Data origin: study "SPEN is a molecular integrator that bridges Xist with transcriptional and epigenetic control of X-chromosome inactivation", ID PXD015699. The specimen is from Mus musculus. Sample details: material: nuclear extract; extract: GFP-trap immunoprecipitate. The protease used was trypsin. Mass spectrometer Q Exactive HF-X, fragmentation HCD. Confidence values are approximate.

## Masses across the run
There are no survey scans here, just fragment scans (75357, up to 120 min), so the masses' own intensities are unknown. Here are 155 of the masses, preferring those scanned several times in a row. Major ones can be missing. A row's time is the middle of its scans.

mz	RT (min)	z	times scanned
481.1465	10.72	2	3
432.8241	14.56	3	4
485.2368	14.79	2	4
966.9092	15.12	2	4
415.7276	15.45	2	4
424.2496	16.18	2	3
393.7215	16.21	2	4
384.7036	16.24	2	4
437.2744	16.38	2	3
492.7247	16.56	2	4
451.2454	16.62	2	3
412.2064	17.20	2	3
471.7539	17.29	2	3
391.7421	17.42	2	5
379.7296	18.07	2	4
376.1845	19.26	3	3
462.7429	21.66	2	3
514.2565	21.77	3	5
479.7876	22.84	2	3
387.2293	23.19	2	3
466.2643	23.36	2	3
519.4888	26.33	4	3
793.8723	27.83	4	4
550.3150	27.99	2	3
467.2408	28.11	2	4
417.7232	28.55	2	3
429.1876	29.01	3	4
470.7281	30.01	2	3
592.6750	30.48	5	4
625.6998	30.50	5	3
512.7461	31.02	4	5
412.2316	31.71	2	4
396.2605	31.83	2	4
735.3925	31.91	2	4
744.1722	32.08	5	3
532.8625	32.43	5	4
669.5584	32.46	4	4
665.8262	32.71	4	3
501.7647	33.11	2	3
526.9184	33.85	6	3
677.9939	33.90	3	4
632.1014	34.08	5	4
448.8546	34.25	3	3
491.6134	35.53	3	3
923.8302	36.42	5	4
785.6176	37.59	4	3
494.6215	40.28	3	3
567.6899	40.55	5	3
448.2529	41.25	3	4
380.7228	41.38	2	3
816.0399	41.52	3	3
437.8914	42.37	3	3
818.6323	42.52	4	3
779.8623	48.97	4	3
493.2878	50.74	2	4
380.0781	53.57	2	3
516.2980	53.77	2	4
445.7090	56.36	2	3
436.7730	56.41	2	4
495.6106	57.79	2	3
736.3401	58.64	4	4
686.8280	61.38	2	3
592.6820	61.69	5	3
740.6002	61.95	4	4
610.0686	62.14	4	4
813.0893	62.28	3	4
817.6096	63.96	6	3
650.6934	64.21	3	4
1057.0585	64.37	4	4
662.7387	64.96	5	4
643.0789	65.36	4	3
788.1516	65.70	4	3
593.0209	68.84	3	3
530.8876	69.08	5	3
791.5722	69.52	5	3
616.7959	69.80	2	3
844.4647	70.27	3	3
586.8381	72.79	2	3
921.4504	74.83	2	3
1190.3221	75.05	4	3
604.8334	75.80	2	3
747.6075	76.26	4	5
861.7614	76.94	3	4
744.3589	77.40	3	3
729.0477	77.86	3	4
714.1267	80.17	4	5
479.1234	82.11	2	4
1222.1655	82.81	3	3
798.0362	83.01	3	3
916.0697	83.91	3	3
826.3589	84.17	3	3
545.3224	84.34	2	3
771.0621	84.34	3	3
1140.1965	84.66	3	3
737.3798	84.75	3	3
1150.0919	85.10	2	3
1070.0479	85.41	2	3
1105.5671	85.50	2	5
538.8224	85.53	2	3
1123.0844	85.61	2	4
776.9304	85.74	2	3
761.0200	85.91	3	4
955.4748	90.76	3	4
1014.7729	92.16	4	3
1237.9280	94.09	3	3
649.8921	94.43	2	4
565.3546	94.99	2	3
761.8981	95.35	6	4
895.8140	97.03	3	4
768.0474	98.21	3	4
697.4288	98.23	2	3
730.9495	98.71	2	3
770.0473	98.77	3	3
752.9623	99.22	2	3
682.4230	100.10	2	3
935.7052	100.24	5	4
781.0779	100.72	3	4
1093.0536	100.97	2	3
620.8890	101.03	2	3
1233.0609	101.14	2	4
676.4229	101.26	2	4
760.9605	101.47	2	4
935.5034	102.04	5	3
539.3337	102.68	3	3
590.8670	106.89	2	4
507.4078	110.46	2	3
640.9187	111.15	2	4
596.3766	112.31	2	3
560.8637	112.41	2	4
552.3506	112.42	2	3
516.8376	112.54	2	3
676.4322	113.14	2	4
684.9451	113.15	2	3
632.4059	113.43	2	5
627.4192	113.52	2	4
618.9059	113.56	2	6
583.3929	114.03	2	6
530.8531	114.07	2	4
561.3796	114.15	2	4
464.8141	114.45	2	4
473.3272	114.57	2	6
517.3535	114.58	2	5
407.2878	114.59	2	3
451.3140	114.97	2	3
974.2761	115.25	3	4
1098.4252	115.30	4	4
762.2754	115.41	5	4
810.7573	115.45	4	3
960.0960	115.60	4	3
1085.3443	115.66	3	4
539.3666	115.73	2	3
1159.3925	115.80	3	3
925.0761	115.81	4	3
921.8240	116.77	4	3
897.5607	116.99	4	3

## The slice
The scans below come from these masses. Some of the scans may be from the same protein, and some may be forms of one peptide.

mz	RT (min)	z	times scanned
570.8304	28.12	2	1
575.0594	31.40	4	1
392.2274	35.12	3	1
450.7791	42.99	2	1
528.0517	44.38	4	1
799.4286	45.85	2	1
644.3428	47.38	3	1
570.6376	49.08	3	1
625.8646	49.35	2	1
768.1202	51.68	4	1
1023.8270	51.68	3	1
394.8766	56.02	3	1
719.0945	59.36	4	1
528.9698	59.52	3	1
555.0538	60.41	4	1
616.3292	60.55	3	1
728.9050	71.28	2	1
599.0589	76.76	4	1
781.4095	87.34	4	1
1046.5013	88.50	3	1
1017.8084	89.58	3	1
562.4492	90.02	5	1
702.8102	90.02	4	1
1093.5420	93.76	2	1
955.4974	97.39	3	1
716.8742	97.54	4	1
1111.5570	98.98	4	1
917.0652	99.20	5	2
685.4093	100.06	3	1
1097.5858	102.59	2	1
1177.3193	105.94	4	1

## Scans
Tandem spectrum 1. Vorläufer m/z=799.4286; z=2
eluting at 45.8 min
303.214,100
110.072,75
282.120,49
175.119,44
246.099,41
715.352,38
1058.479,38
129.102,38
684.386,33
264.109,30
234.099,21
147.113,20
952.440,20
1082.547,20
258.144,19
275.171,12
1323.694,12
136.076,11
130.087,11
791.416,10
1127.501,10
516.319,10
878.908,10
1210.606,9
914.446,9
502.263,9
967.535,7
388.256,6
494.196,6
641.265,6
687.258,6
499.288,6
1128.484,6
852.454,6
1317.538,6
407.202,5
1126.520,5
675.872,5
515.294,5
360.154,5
Top hit: TEPREQLLDQLQK
Posterior probability: 0.99
Not ruled out: none in contention
Peaks accounted for: 147.113 y1, 275.171 y2, 388.256 y3, 516.319 y4, 684.386 y11 2+, 1082.547 b9, 1210.606 b10, 1323.694 b11, 129.102 y1-H2O, 130.087 y1-NH3, 258.144 y2-NH3, 499.288 y4-NH3, 675.872 y11-NH3 2+

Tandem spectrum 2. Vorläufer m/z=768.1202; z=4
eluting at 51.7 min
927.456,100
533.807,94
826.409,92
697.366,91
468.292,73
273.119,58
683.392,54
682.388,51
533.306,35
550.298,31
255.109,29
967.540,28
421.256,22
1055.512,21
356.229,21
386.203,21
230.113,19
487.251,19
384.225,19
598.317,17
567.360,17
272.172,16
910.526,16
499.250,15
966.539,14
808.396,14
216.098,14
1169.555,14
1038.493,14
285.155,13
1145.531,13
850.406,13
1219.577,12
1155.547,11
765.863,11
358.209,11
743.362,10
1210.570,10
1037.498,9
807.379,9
Top hit: GSQITQQSTNQSRNPATTNQTEFERVF
Posterior probability: 0.90
Not ruled out: none in contention
Peaks accounted for: 421.256 y3, 550.298 y4, 697.366 y5, 826.409 y6, 927.456 y7, 1055.512 y8, 1169.555 y9, 273.119 b3, 386.203 b4, 487.251 b5, 743.362 b7, 765.863 b14 2+, 808.396 y6-H2O, 1037.498 y8-H2O, 1038.493 y8-NH3, 1219.577 y21-NH3 2+, 255.109 b3-H2O, 1155.547 b11-H2O, 358.209 a4, 216.098 internal SQ, 230.113 internal TQ

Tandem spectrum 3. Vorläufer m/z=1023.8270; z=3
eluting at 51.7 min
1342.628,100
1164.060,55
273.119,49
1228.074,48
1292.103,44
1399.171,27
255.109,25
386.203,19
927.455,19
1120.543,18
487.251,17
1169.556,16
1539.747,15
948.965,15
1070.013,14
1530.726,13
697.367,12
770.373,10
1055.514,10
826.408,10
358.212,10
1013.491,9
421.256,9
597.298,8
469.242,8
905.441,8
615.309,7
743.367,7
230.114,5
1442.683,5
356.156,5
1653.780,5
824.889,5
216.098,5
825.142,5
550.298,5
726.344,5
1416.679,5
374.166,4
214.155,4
Same neutral mass as scan 2, at another charge and at about the same time. The peaks in common include scan 2's b7, y3, y4, y5, y6, y7, y8 and y9.
Top hit: GSQITQQSTNQSRNPATTNQTEFERVF
Posterior probability: 0.99
Not ruled out: none in contention
Peaks accounted for: 421.256 y3, 550.298 y4, 697.367 y5, 826.408 y6, 927.455 y7, 1055.514 y8, 1169.556 y9, 1442.683 y12, 1539.747 y13, 770.373 y13 2+, 1653.780 y14, 905.441 y15 2+, 948.965 y16 2+, 1070.013 y18 2+, 1120.543 y19 2+, 1164.060 y20 2+, 1228.074 y21 2+, 1292.103 y22 2+, 1342.628 y23 2+, 1399.171 y24 2+, 273.119 b3, 386.203 b4, 487.251 b5, 615.309 b6, 743.367 b7, 1416.679 b13, 1530.726 b14, 255.109 b3-H2O, 469.242 b5-H2O, 597.298 b6-H2O, 726.344 b7-NH3, 216.098 internal SQ, 230.114 internal TQ

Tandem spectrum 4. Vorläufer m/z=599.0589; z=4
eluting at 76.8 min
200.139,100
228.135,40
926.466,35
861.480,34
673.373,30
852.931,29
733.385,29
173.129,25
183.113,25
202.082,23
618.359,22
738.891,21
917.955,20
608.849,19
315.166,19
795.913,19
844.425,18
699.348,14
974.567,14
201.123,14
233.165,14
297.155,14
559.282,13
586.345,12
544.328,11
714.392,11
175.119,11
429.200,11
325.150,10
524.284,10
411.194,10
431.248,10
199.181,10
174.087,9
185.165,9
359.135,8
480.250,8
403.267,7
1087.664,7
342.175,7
Top hit: NLNSLFNNMEELIKDGSAKQK
Posterior probability: 0.99
Not ruled out: none in contention
Peaks accounted for: 403.267 y3, 618.359 y6, 733.385 y7, 861.480 y8, 431.248 y8 2+, 974.567 y9, 544.328 y10 2+, 608.849 y11 2+, 673.373 y12 2+, 738.891 y13 2+, 795.913 y14 2+, 852.931 y15 2+, 926.466 y16 2+, 228.135 b2, 342.175 b3, 844.425 y15-NH3 2+, 917.955 y16-NH3 2+, 325.150 b3-NH3, 411.194 b4-H2O, 524.284 b5-H2O, 200.139 a2, 173.129 internal SL-CO, 174.087 internal NS-CO, 183.113 internal SL-H2O, 201.123 internal SL, 202.082 internal NS, 297.155 internal LNS-H2O, 315.166 internal LNS

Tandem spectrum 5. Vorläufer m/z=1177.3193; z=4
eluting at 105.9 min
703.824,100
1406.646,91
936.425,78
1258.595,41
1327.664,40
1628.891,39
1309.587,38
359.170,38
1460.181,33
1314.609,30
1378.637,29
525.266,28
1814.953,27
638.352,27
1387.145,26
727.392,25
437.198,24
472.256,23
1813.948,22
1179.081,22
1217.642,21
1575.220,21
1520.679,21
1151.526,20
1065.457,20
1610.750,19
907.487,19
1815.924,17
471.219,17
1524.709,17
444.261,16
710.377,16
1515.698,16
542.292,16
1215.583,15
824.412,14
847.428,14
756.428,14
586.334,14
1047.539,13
Top hit: unassigned

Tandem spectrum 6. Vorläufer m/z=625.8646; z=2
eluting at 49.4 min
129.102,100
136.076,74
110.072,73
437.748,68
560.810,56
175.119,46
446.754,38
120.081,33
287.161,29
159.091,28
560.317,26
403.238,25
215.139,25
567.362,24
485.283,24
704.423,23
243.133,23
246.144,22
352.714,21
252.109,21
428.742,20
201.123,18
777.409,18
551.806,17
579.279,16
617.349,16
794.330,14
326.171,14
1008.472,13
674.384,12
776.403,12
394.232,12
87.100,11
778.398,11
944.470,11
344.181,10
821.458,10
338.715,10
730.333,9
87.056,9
Top hit: SRLPLHTSINL
Posterior probability: 0.99
Not ruled out: none in contention
Peaks accounted for: 246.144 y2, 567.362 b5, 704.423 b6, 352.714 b6 2+, 403.238 b7 2+, 446.754 b8 2+, 560.317 b10 2+, 394.232 b7-H2O 2+, 437.748 b8-H2O 2+, 551.806 b10-NH3 2+, 617.349 prec-NH3 2+, 87.056 immonium N, 110.072 immonium H

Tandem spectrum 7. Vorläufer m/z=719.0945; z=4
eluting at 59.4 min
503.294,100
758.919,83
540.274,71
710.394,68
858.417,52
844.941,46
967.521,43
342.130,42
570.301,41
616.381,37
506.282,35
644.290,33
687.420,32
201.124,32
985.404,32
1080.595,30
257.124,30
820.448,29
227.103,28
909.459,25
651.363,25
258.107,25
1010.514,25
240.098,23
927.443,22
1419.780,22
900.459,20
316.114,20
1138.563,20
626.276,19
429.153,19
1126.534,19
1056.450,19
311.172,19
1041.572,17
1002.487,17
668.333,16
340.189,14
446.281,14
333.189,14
Top hit: IGEEQSPEDAEDGPPELLFIHGGHTAK
Posterior probability: 0.90
Not ruled out: none in contention
Peaks accounted for: 570.301 y6, 820.448 y8, 967.521 y9, 1080.595 y10, 1419.780 y13, 710.394 y13 2+, 758.919 y14 2+, 506.282 y14 3+, 844.941 y16 2+, 909.459 y17 2+, 1002.487 y19 2+, 644.290 b6, 985.404 b9, 1056.450 b10, 201.124 y2-NH3, 900.459 y17-H2O 2+, 626.276 b6-H2O, 227.103 internal PE, 240.098 internal EQ-H2O, 258.107 internal EQ, 316.114 internal GEE, 340.189 internal PEL, 342.130 internal PED

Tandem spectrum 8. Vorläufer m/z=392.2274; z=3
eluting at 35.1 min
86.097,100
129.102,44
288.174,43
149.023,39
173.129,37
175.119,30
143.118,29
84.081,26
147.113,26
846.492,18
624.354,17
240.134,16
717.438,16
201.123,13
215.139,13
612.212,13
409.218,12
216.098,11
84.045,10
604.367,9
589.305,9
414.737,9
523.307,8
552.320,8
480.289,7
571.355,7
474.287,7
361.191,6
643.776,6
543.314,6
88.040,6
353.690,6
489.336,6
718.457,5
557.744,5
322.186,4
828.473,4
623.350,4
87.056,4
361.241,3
Top hit: AGSLELDKTIK
Posterior probability: 0.99
Not ruled out: none in contention
Peaks accounted for: 147.113 y1, 361.241 y3, 489.336 y4, 604.367 y5, 717.438 y6, 846.492 y7, 480.289 y8 2+, 552.320 y10 2+, 216.098 b3, 129.102 y1-H2O, 828.473 y7-H2O, 414.737 y7-H2O 2+, 543.314 y10-H2O 2+, 84.045 immonium E-H2O, 84.081 immonium K-NH3, 86.097 immonium L/I, 88.040 immonium D

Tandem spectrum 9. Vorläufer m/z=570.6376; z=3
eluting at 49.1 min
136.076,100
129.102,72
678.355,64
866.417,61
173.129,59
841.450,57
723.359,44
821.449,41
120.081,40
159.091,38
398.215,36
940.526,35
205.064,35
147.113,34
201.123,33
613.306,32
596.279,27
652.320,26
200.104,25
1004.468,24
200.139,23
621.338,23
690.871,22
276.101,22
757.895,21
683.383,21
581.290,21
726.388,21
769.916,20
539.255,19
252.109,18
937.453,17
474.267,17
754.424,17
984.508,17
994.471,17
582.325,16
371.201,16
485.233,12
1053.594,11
Top hit: TVVHGLVDYIQNHSK
Posterior probability: 0.99
Not ruled out: none in contention
Peaks accounted for: 147.113 y1, 371.201 y3, 613.306 y5, 726.388 y6, 1004.468 y8, 201.123 b2, 821.449 b8, 984.508 b9, 129.102 y1-H2O, 596.279 y5-NH3, 173.129 a2, 136.076 immonium Y
Likely co-fragmented peptide: M[Oxidation]GAGMGFGLER (2+, m/z 571.26): 205.064 b2, 276.101 b3, 474.267 y4, 621.338 y5, 678.355 y6, 866.417 y8, 937.453 y9, 994.471 y10

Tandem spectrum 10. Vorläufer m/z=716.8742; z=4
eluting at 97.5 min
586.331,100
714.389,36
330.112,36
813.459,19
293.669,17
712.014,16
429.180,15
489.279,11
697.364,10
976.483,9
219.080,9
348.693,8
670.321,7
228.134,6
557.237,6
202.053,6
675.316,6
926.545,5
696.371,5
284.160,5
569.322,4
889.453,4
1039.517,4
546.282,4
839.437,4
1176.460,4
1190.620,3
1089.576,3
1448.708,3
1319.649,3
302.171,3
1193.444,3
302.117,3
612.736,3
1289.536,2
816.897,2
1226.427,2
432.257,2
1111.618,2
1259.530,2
Top hit: TSIIATISPASFNLEETLSTLEYAHR
Posterior probability: 0.90
Not ruled out: none in contention
Peaks accounted for: 546.282 y4, 675.316 y5, 889.453 y7, 976.483 y8, 1089.576 y9, 1190.620 y10, 1319.649 y11, 1448.708 y12, 1039.517 y18 2+, 302.171 b3, 284.160 b3-H2O, 569.322 b6-H2O

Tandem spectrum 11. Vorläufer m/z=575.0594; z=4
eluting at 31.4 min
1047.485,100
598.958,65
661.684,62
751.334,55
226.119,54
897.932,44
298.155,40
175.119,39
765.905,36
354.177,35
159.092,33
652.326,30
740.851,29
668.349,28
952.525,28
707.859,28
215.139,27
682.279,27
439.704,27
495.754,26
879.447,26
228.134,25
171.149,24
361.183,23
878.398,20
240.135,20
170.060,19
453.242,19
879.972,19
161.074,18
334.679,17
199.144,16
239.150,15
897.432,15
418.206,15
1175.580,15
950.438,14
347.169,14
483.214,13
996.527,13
Top hit: KWPQQVVQKKPAQGGEFGER
Posterior probability: 0.90
Not ruled out: none in contention
Peaks accounted for: 175.119 y1, 361.183 y3, 751.334 y7, 950.438 y9, 1047.485 y10, 1175.580 y11, 765.905 y14 2+, 661.684 y18 3+, 668.349 b5, 334.679 b5 2+, 707.859 y13-NH3 2+, 298.155 b2-NH3, 171.149 internal VV-CO, 199.144 internal VV, 226.119 internal PQ, 228.134 internal QV, 354.177 internal PQQ, 453.242 internal PQQV, 159.092 immonium W

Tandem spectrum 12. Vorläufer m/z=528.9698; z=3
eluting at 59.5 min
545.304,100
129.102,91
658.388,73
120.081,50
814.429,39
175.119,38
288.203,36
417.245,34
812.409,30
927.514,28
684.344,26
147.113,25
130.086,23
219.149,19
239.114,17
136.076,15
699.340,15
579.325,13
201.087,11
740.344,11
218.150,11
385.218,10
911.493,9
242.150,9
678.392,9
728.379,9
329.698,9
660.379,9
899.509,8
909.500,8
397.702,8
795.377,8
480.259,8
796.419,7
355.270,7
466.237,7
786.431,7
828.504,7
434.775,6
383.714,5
Top hit: KILAESDGLLQELR
Posterior probability: 0.99
Not ruled out: none in contention
Peaks accounted for: 175.119 y1, 288.203 y2, 417.245 y3, 545.304 y4, 658.388 y5, 329.698 y5 2+, 355.270 b3, 814.429 b8, 927.514 b9, 796.419 b8-H2O, 909.500 b9-H2O, 786.431 a8, 201.087 internal AE, 242.150 internal LQ

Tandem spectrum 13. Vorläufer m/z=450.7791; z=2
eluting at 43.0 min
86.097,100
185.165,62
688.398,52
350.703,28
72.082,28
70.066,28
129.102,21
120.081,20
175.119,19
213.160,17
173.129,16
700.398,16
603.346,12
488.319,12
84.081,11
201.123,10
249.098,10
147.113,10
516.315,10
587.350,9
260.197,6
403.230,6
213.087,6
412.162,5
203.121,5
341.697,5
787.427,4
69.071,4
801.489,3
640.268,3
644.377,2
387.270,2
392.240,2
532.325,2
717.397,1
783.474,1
Top hit: VITALVER
Posterior probability: 0.99
Not ruled out: none in contention
Peaks accounted for: 175.119 y1, 403.230 y3, 516.315 y4, 587.350 y5, 688.398 y6, 801.489 y7, 213.160 b2, 783.474 y7-H2O, 392.240 y7-H2O 2+, 185.165 a2, 72.082 immonium V, 86.097 immonium L/I

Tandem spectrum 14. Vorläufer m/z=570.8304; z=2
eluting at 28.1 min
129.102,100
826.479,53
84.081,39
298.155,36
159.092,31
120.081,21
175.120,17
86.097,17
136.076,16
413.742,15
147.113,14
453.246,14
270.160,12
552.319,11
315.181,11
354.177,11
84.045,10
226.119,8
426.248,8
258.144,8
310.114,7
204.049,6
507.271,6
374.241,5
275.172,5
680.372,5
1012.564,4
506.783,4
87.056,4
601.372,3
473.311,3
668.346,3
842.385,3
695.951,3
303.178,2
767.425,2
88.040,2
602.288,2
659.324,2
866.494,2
Top hit: KWPQQVVQK
Posterior probability: 0.99
Not ruled out: none in contention
Peaks accounted for: 147.113 y1, 275.172 y2, 374.241 y3, 473.311 y4, 601.372 y5, 826.479 y7, 413.742 y7 2+, 1012.564 y8, 506.783 y8 2+, 315.181 b2, 668.346 b5, 767.425 b6, 866.494 b7, 129.102 y1-H2O, 258.144 y2-NH3, 298.155 b2-NH3, 354.177 internal PQQ, 453.246 internal PQQV, 680.372 internal PQQVVQ, 84.045 immonium Q-NH3, 84.081 immonium K-NH3, 159.092 immonium W

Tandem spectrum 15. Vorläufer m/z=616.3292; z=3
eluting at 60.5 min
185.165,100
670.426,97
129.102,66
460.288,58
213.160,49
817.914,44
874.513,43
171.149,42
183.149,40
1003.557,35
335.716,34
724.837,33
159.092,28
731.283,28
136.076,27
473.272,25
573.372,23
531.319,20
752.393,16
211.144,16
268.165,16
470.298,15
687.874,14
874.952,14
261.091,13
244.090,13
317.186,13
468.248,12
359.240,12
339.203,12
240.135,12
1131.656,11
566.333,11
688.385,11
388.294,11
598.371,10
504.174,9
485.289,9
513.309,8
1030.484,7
Top hit: VLMENEKEGFPITALR
Posterior probability: 0.99
Not ruled out: none in contention
Peaks accounted for: 359.240 y3, 460.288 y4, 573.372 y5, 670.426 y6, 335.716 y6 2+, 874.513 y8, 1003.557 y9, 1131.656 y10, 566.333 y10 2+, 687.874 y12 2+, 752.393 y13 2+, 817.914 y14 2+, 213.160 b2, 1030.484 b9, 185.165 a2, 183.149 internal PI-CO, 211.144 internal PI, 261.091 internal ME, 504.174 internal MENE

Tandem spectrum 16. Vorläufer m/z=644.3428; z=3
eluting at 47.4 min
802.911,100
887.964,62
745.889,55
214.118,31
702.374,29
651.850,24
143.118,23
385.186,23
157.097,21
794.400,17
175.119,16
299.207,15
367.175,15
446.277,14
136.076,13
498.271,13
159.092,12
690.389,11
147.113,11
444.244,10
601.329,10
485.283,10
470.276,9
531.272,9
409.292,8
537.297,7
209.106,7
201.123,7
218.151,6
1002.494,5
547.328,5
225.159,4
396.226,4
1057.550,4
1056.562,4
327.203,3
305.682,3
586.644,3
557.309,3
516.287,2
Top hit: GVGLNSTTQSVLSRPMQR
Posterior probability: 0.99
Not ruled out: none in contention
Peaks accounted for: 175.119 y1, 531.272 y4, 444.244 y7 2+, 537.297 y9 2+, 601.329 y10 2+, 651.850 y11 2+, 702.374 y12 2+, 745.889 y13 2+, 802.911 y14 2+, 887.964 y16 2+, 157.097 b2, 214.118 b3, 327.203 b4, 1056.562 y9-NH3, 794.400 y14-NH3 2+, 299.207 a4, 201.123 internal LS

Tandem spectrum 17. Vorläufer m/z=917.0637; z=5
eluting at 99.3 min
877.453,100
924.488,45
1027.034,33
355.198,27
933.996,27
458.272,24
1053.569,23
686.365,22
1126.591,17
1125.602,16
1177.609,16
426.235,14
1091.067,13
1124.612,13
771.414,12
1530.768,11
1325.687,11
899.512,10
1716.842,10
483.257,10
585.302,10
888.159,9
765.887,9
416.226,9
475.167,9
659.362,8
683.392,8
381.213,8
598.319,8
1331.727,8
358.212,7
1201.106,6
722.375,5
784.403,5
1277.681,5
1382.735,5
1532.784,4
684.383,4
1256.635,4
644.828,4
Top hit: NTPFLYDLVMTHALEWPSLTAQWLPDVTRPEGKDFSIHR
Posterior probability: 0.60
Not ruled out: none in contention
Peaks accounted for: 659.362 y5, 771.414 y13 2+, 877.453 y15 2+, 585.302 y15 3+, 933.996 y16 2+, 1027.034 y17 2+, 1091.067 y18 2+, 1126.591 y19 2+, 1325.687 y23 2+, 1201.106 b21 2+, 358.212 internal PFL, 598.319 internal PSLTAQ

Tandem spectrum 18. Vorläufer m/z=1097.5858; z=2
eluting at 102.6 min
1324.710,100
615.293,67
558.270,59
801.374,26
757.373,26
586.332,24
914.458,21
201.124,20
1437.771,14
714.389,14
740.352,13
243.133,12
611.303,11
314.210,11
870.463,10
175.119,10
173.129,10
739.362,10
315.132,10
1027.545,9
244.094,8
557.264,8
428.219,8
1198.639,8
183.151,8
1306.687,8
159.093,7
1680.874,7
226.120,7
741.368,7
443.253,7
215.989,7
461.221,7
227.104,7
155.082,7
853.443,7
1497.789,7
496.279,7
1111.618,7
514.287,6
Top hit: SLLEANEIPSLILWGPPGCGK
Posterior probability: 0.99
Not ruled out: none in contention
Peaks accounted for: 461.221 y5, 558.270 y6, 615.293 y7, 801.374 y8, 914.458 y9, 1027.545 y10, 1324.710 y13, 1680.874 y16, 201.124 b2, 314.210 b3, 443.253 b4, 514.287 b5, 757.373 b7, 870.463 b8, 1306.687 y13-H2O, 496.279 b5-H2O, 611.303 b6-NH3, 739.362 b7-H2O, 740.352 b7-NH3, 173.129 a2, 155.082 internal GP, 243.133 internal LE, 244.094 internal NE, 315.132 internal EAN, 159.093 immonium W

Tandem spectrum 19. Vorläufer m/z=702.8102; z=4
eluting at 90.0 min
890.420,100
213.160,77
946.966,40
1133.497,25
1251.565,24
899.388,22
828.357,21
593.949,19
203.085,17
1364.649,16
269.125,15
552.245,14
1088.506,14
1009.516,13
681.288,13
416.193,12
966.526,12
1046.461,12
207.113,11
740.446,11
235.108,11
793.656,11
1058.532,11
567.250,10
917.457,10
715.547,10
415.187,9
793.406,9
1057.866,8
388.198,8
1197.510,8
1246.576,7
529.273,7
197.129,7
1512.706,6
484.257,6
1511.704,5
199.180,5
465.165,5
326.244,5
Top hit: AMFDSDFKQAEEYLSFAFEHCHR
Posterior probability: 0.90
Not ruled out: none in contention
Peaks accounted for: 415.187 y3, 552.245 y4, 681.288 y5, 828.357 y6, 899.388 y7, 1046.461 y8, 1133.497 y9, 567.250 y9 2+, 1246.576 y10, 416.193 y10 3+, 203.085 b2

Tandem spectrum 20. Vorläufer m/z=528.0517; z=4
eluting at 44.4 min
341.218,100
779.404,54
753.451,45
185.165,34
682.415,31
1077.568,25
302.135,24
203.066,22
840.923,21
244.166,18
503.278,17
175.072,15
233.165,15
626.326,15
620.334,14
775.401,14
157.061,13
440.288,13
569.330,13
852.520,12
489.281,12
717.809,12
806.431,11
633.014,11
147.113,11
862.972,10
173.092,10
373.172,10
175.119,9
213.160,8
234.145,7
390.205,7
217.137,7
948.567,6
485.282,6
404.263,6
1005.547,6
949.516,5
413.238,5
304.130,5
Top hit: VITALVERTPHIPYRESK
Posterior probability: 0.90
Not ruled out: none in contention
Peaks accounted for: 147.113 y1, 234.145 y2, 779.404 y6, 390.205 y6 2+, 806.431 y13 2+, 862.972 y14 2+, 633.014 y16 3+, 213.160 b2, 173.092 y3-H2O 2+, 185.165 a2, 413.238 internal ALVE
Likely co-fragmented peptide: SDVALEVPPK (2+, m/z 527.79): 203.066 b2, 244.166 y2, 302.135 b3, 341.218 y3, 373.172 b4, 440.288 y4, 569.330 y5, 682.415 y6, 753.451 y7, 852.520 y8

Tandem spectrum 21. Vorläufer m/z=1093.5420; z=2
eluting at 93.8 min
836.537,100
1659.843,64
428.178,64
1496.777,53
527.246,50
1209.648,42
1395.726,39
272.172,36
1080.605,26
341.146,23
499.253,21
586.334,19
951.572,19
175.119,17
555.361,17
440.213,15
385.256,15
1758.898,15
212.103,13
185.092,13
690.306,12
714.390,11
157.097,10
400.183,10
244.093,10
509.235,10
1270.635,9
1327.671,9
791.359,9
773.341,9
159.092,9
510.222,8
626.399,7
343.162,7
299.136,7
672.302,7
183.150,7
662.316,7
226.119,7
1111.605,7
Top hit: SPNEVYTWEEDPLAGIIPR
Posterior probability: 0.99
Not ruled out: none in contention
Peaks accounted for: 175.119 y1, 272.172 y2, 385.256 y3, 555.361 y5, 626.399 y6, 836.537 y8, 951.572 y9, 1080.605 y10, 1209.648 y11, 1395.726 y12, 1496.777 y13, 1659.843 y14, 1758.898 y15, 185.092 b2, 299.136 b3, 428.178 b4, 527.246 b5, 690.306 b6, 791.359 b7, 509.235 b5-H2O, 510.222 b5-NH3, 672.302 b6-H2O, 773.341 b7-H2O, 157.097 a2, 400.183 a4, 499.253 a5, 662.316 a6, 212.103 internal PN, 244.093 internal NE, 341.146 internal PNE, 343.162 internal NEV, 440.213 internal PNEV, 159.092 immonium W

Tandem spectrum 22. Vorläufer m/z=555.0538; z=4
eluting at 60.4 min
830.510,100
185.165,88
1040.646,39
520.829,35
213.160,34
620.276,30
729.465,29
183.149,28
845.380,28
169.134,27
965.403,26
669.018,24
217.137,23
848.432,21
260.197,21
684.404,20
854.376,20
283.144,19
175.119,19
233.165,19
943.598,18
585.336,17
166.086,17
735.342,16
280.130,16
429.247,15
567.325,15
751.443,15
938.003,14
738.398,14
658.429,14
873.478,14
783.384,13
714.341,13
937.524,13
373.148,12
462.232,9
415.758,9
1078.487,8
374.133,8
Compared with scan 15, this peptide measures about 370.22 Da heavier. Recurring here: scan 15's b2. Shifted by that mass, divided by the ion's charge: that scan's y3 to 729.465 (y6 here), y4 to 830.510 (y7 here), y5 to 943.598 (y8 here), y6 to 1040.646 (y9 here), y6 2+ to 520.829 (y9 2+ here).
Top hit: VLMENEKEGFPITALREIK
Posterior probability: 0.90
Not ruled out: none in contention
Peaks accounted for: 260.197 y2, 658.429 y5, 729.465 y6, 830.510 y7, 415.758 y7 2+, 943.598 y8, 1040.646 y9, 520.829 y9 2+, 751.443 y13 2+, 669.018 y17 3+, 213.160 b2, 185.165 a2, 462.232 internal KEGF
Likely co-fragmented peptide: RLDVTVQSFGWSDR (3+, m/z 555.95): 175.119 y1, 585.336 b5, 620.276 y5, 684.404 b6, 854.376 y7

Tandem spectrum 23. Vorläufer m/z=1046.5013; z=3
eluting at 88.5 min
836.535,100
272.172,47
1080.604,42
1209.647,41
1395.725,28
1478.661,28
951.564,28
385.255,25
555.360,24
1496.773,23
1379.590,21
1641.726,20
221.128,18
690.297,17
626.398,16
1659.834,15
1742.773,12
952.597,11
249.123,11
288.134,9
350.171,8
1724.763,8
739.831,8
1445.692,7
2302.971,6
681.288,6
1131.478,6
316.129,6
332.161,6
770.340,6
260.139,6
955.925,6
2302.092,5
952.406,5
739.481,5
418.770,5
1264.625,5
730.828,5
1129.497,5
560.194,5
Compared with scan 21, this peptide measures about 951.41 Da heavier. The peaks in common include scan 21's y6, y8, y9, y10, y11, y12, y13 and y14. Moved by the same mass: scan 21's b4 to 1379.590 (b12 here), b5 to 1478.661 (b13 here), b6 to 1641.726 (b14 here), b7 to 1742.773 (b15 here).
Top hit: TFTMEGERSPNEVYTWEEDPLAGIIPR
Posterior probability: 0.99
Not ruled out: none in contention
Peaks accounted for: 272.172 y2, 385.255 y3, 555.360 y5, 626.398 y6, 739.481 y7, 836.535 y8, 418.770 y8 2+, 951.564 y9, 1080.604 y10, 1209.647 y11, 1395.725 y12, 1496.773 y13, 1659.834 y14, 1264.625 y22 2+, 249.123 b2, 350.171 b3, 1379.590 b12, 690.297 b12 2+, 1478.661 b13, 739.831 b13 2+, 1641.726 b14, 1742.773 b15, 332.161 b3-H2O, 681.288 b12-H2O 2+, 730.828 b13-H2O 2+, 1724.763 b15-H2O, 955.925 b16-H2O 2+, 221.128 a2, 260.139 internal TW-CO, 288.134 internal TW, 316.129 internal WE, 560.194 internal WEED

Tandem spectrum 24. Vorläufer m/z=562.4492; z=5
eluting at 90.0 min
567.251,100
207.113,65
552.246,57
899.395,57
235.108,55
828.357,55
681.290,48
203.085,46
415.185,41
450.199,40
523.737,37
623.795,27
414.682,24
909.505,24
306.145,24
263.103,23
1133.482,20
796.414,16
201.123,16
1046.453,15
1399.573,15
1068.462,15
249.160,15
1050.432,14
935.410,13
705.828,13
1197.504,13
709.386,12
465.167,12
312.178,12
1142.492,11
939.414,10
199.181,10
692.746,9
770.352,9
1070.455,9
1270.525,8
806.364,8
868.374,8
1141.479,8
Same neutral mass as scan 19, at another charge and at about the same time. The peaks in common include scan 19's y3, y4, y5, y6, y7, y8, y9 and y9 2+.
Top hit: AMFDSDFKQAEEYLSFAFEHCHR
Posterior probability: 0.99
Not ruled out: none in contention
Peaks accounted for: 312.178 y2, 415.185 y3, 552.246 y4, 681.290 y5, 828.357 y6, 414.682 y6 2+, 899.395 y7, 450.199 y7 2+, 1046.453 y8, 523.737 y8 2+, 1133.482 y9, 567.251 y9 2+, 623.795 y10 2+, 203.085 b2, 1070.455 b9, 1141.479 b10, 1270.525 b11, 1399.573 b12, 1197.504 b20 2+, 201.123 internal LS, 207.113 internal SF-CO, 235.108 internal SF, 263.103 internal FD, 306.145 internal SFA

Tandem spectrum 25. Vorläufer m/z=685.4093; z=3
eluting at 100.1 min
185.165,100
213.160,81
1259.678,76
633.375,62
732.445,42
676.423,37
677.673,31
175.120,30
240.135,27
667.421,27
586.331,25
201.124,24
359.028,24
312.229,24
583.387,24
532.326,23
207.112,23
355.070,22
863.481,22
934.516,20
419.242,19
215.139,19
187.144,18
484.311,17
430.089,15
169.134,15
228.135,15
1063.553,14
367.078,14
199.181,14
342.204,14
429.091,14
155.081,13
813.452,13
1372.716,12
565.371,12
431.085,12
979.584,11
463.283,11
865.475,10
Top hit: VIVLEKLPVEAMVTILMR
Posterior probability: 0.99
Not ruled out: none in contention
Peaks accounted for: 175.120 y1, 419.242 y3, 532.326 y4, 633.375 y5, 732.445 y6, 863.481 y7, 934.516 y8, 1063.553 y9, 1259.678 y11, 213.160 b2, 312.229 b3, 185.165 a2, 187.144 internal TI-CO, 201.124 internal VT, 215.139 internal TI, 342.204 internal VLE, 484.311 internal LEKL

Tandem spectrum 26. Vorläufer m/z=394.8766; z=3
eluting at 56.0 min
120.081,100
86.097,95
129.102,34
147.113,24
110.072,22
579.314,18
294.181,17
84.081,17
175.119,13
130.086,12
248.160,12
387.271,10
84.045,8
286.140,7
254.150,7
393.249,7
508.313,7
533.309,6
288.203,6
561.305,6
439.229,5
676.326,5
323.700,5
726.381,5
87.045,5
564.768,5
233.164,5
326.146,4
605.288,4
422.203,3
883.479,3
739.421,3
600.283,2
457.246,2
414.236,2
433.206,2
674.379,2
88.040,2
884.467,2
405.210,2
Top hit: IGQGTFGEVFK
Posterior probability: 0.99
Not ruled out: none in contention
Peaks accounted for: 147.113 y1, 294.181 y2, 393.249 y3, 579.314 y5, 726.381 y6, 457.246 b5, 129.102 y1-H2O, 130.086 y1-NH3, 561.305 y5-H2O, 405.210 y7-H2O 2+, 439.229 b5-H2O, 286.140 internal GEV, 433.206 internal FGEV, 84.045 immonium E-H2O, 84.081 immonium K-NH3, 86.097 immonium L/I, 120.081 immonium F

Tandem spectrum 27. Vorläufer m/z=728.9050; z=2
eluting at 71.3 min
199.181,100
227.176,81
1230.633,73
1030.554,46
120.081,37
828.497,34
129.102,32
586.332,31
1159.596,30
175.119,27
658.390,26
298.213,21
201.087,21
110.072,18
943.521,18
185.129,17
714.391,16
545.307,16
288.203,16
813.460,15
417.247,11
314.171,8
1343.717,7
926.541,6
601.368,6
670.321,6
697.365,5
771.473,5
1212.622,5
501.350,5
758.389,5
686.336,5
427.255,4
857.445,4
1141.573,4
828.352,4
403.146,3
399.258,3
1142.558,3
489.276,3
Relative to scan 12, the neutral mass is about 128.09 Da lighter. The peaks in common include scan 12's y1, y2, y3, y4 and y5. Shifted by that mass: scan 12's b3 to 227.176 (b2 here), b8 to 686.336 (b7 here).
Top hit: ILAESDGLLQELR
Posterior probability: 0.99
Not ruled out: none in contention
Peaks accounted for: 175.119 y1, 288.203 y2, 417.247 y3, 545.307 y4, 658.390 y5, 771.473 y6, 828.497 y7, 943.521 y8, 1030.554 y9, 1159.596 y10, 1230.633 y11, 1343.717 y12, 227.176 b2, 298.213 b3, 427.255 b4, 686.336 b7, 1212.622 y11-H2O, 199.181 a2, 399.258 a4, 185.129 internal LA, 201.087 internal AE, 314.171 internal LAE, 403.146 internal AESD

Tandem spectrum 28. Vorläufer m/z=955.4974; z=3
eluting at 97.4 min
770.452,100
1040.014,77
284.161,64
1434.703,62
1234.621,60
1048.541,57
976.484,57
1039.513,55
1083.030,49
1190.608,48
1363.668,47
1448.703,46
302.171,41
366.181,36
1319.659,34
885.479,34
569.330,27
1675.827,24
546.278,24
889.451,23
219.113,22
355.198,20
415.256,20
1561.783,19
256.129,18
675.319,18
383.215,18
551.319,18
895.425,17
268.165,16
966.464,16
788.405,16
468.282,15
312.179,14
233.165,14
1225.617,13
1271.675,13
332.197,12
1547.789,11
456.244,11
The same neutral mass as scan 10, in a different charge state and at about the same time. Shared peaks include scan 10's y4, y5, y7, y8, y10, y11, y12 and y18 2+.
Top hit: TSIIATISPASFNLEETLSTLEYAHR
Posterior probability: 0.99
Not ruled out: none in contention
Peaks accounted for: 312.179 y2, 383.215 y3, 546.278 y4, 675.319 y5, 788.405 y6, 889.451 y7, 976.484 y8, 1190.608 y10, 1319.659 y11, 1448.703 y12, 1561.783 y13, 1675.827 y14, 1039.513 y18 2+, 1083.030 y19 2+, 1225.617 y22 2+, 302.171 b3, 415.256 b4, 284.161 b3-H2O, 468.282 b5-H2O, 569.330 b6-H2O, 256.129 internal SPA, 1040.014 y18 2+ 13C

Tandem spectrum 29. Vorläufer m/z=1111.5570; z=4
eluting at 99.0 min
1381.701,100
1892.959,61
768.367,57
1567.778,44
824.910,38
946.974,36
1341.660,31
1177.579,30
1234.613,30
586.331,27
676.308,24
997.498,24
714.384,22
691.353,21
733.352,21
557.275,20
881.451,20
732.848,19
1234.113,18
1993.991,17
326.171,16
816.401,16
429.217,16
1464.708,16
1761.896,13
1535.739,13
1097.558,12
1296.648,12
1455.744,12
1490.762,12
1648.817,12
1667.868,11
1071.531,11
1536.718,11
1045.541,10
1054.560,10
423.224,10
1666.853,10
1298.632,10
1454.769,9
Top hit: SPIMQGNTEQHQLALISQLCGSITPEVWPNVDKYELFEK
Posterior probability: 0.90
Not ruled out: none in contention
Peaks accounted for: 423.224 y3, 1071.531 y8, 1381.701 y11, 691.353 y11 2+, 1567.778 y12, 1666.853 y13, 1892.959 y15, 946.974 y15 2+, 1993.991 y16, 997.498 y16 2+, 1097.558 y18 2+, 1177.579 y20 2+, 1234.113 y21 2+, 1341.660 y23 2+, 429.217 b4, 557.275 b5, 676.308 b12 2+, 732.848 b13 2+, 1535.739 b14, 768.367 b14 2+, 1648.817 b15, 824.910 b15 2+, 1761.896 b16, 881.451 b16 2+, 1045.541 b19 2+, 816.401 b15-NH3 2+, 326.171 internal PEV, 733.352 b13 2+ 13C, 1234.613 y21 2+ 13C, 1667.868 y13 13C

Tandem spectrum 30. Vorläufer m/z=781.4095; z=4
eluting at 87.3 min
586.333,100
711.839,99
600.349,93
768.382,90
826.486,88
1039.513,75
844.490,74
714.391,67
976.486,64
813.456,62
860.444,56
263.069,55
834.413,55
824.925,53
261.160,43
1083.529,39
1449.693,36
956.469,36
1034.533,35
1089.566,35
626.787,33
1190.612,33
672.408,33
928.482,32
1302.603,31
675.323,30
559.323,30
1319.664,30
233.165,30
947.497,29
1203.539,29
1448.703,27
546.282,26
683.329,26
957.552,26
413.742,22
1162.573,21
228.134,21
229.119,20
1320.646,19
Top hit: TRTSIIATISPASFNLEETLSTLEYAHR at M+1
Posterior probability: 0.90
Not ruled out: none in contention
Peaks accounted for: 546.282 y4, 675.323 y5, 976.486 y8, 1089.566 y9, 1190.612 y10, 1319.664 y11, 1448.703 y12, 1039.513 y18 2+, 559.323 b5, 672.408 b6, 844.490 b8, 826.486 b8-H2O, 413.742 b8-H2O 2+

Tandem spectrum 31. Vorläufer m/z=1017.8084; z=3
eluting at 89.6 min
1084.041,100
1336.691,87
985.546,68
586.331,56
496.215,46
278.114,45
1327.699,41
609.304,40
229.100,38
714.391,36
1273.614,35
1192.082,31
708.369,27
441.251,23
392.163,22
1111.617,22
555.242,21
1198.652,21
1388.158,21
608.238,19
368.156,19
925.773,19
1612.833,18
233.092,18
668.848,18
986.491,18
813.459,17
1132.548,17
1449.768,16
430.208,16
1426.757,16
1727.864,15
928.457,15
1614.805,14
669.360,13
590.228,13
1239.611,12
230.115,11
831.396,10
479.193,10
Top hit: YNPMYSEPVDQDYLPEELRGVDFFK
Posterior probability: 0.90
Not ruled out: none in contention
Peaks accounted for: 441.251 y3, 1336.691 y11, 668.848 y11 2+, 1449.768 y12, 1612.833 y13, 1727.864 y14, 928.457 y15 2+, 1084.041 y18 2+, 1192.082 y20 2+, 1273.614 y21 2+, 278.114 b2, 392.163 internal PMY, 479.193 internal PMYS, 555.242 internal PVDQD, 608.238 internal PMYSE

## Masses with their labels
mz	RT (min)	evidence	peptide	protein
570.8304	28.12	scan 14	KWPQQVVQK	Hmga2
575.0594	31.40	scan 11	KWPQQVVQKKPAQGGEFGER	a variant or close relative of Hmga2
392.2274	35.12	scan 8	AGSLELDKTIK	Kif11
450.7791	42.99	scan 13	VITALVER	Kif11
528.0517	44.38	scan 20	VITALVERTPHIPYRESK	Kif11
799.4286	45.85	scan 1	TEPREQLLDQLQK	Kif11
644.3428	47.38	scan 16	GVGLNSTTQSVLSRPMQR	Rc3h1
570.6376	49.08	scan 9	TVVHGLVDYIQNHSK	Rc3h1
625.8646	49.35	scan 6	SRLPLHTSINL	Kif11
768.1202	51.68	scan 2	GSQITQQSTNQSRNPATTNQTEFERVF	Cdk9
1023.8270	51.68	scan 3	GSQITQQSTNQSRNPATTNQTEFERVF	Cdk9
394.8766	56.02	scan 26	IGQGTFGEVFK	Cdk9
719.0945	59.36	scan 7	IGEEQSPEDAEDGPPELLFIHGGHTAK	Rbbp4
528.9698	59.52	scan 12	KILAESDGLLQELR	Kif11
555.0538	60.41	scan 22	VLMENEKEGFPITALREIK	Cdk9
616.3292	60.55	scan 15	VLMENEKEGFPITALR	Cdk9
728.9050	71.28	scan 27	ILAESDGLLQELR	Kif11
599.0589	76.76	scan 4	NLNSLFNNMEELIKDGSAKQK	Kif11
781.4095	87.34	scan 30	TRTSIIATISPASFNLEETLSTLEYAHR at M+1	Kif11
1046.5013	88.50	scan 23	TFTMEGERSPNEVYTWEEDPLAGIIPR	Kif11
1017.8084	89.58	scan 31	YNPMYSEPVDQDYLPEELRGVDFFK	Wrnip1
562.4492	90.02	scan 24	AMFDSDFKQAEEYLSFAFEHCHR	Pcid2
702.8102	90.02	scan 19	AMFDSDFKQAEEYLSFAFEHCHR	Pcid2
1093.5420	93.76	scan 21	SPNEVYTWEEDPLAGIIPR	Kif11
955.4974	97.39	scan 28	TSIIATISPASFNLEETLSTLEYAHR	Kif11
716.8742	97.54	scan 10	TSIIATISPASFNLEETLSTLEYAHR	Kif11
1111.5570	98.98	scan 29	SPIMQGNTEQHQLALISQLCGSITPEVWPNVDKYELFEK	Cdk9
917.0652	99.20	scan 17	NTPFLYDLVMTHALEWPSLTAQWLPDVTRPEGKDFSIHR (uncertain)	Rbbp4, if the peptide is right
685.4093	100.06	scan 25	VIVLEKLPVEAMVTILMR	Wrnip1
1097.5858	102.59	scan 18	SLLEANEIPSLILWGPPGCGK	Wrnip1
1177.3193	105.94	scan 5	not assigned	-

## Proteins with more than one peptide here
- Scans 1, 4, 6, 8, 10, 12, 13, 20, 21, 23, 27, 28 and 30: 12 peptides of Kinesin-like protein KIF11 (Kif11, Q6P9P6). These scans cover residues 111-137, 297-314, 327-354, 536-556, 770-783, 892-902, 940-952 and 1042-1052 of its 1052 residues.
- Scans 2, 3, 15, 22, 26 and 29: 5 peptides of Cyclin-dependent kinase 9 (Cdk9, Q99J95). These scans cover residues 25-35, 50-68, 226-264 and 346-372 of its 372 residues.
- Scans 9 and 16: 2 peptides of Roquin-1 (Rc3h1, Q4VGL6). These scans cover residues 118-135 and 386-400 of its 1130 residues.
- Scans 11 and 14: 2 peptides of High mobility group protein HMGI-C (Hmga2, P52927) or of its close relatives.
- Scans 18, 25 and 31: 3 peptides of ATPase WRNIP1 (Wrnip1, Q91XU0). These scans cover residues 249-269, 369-386 and 632-656 of its 660 residues.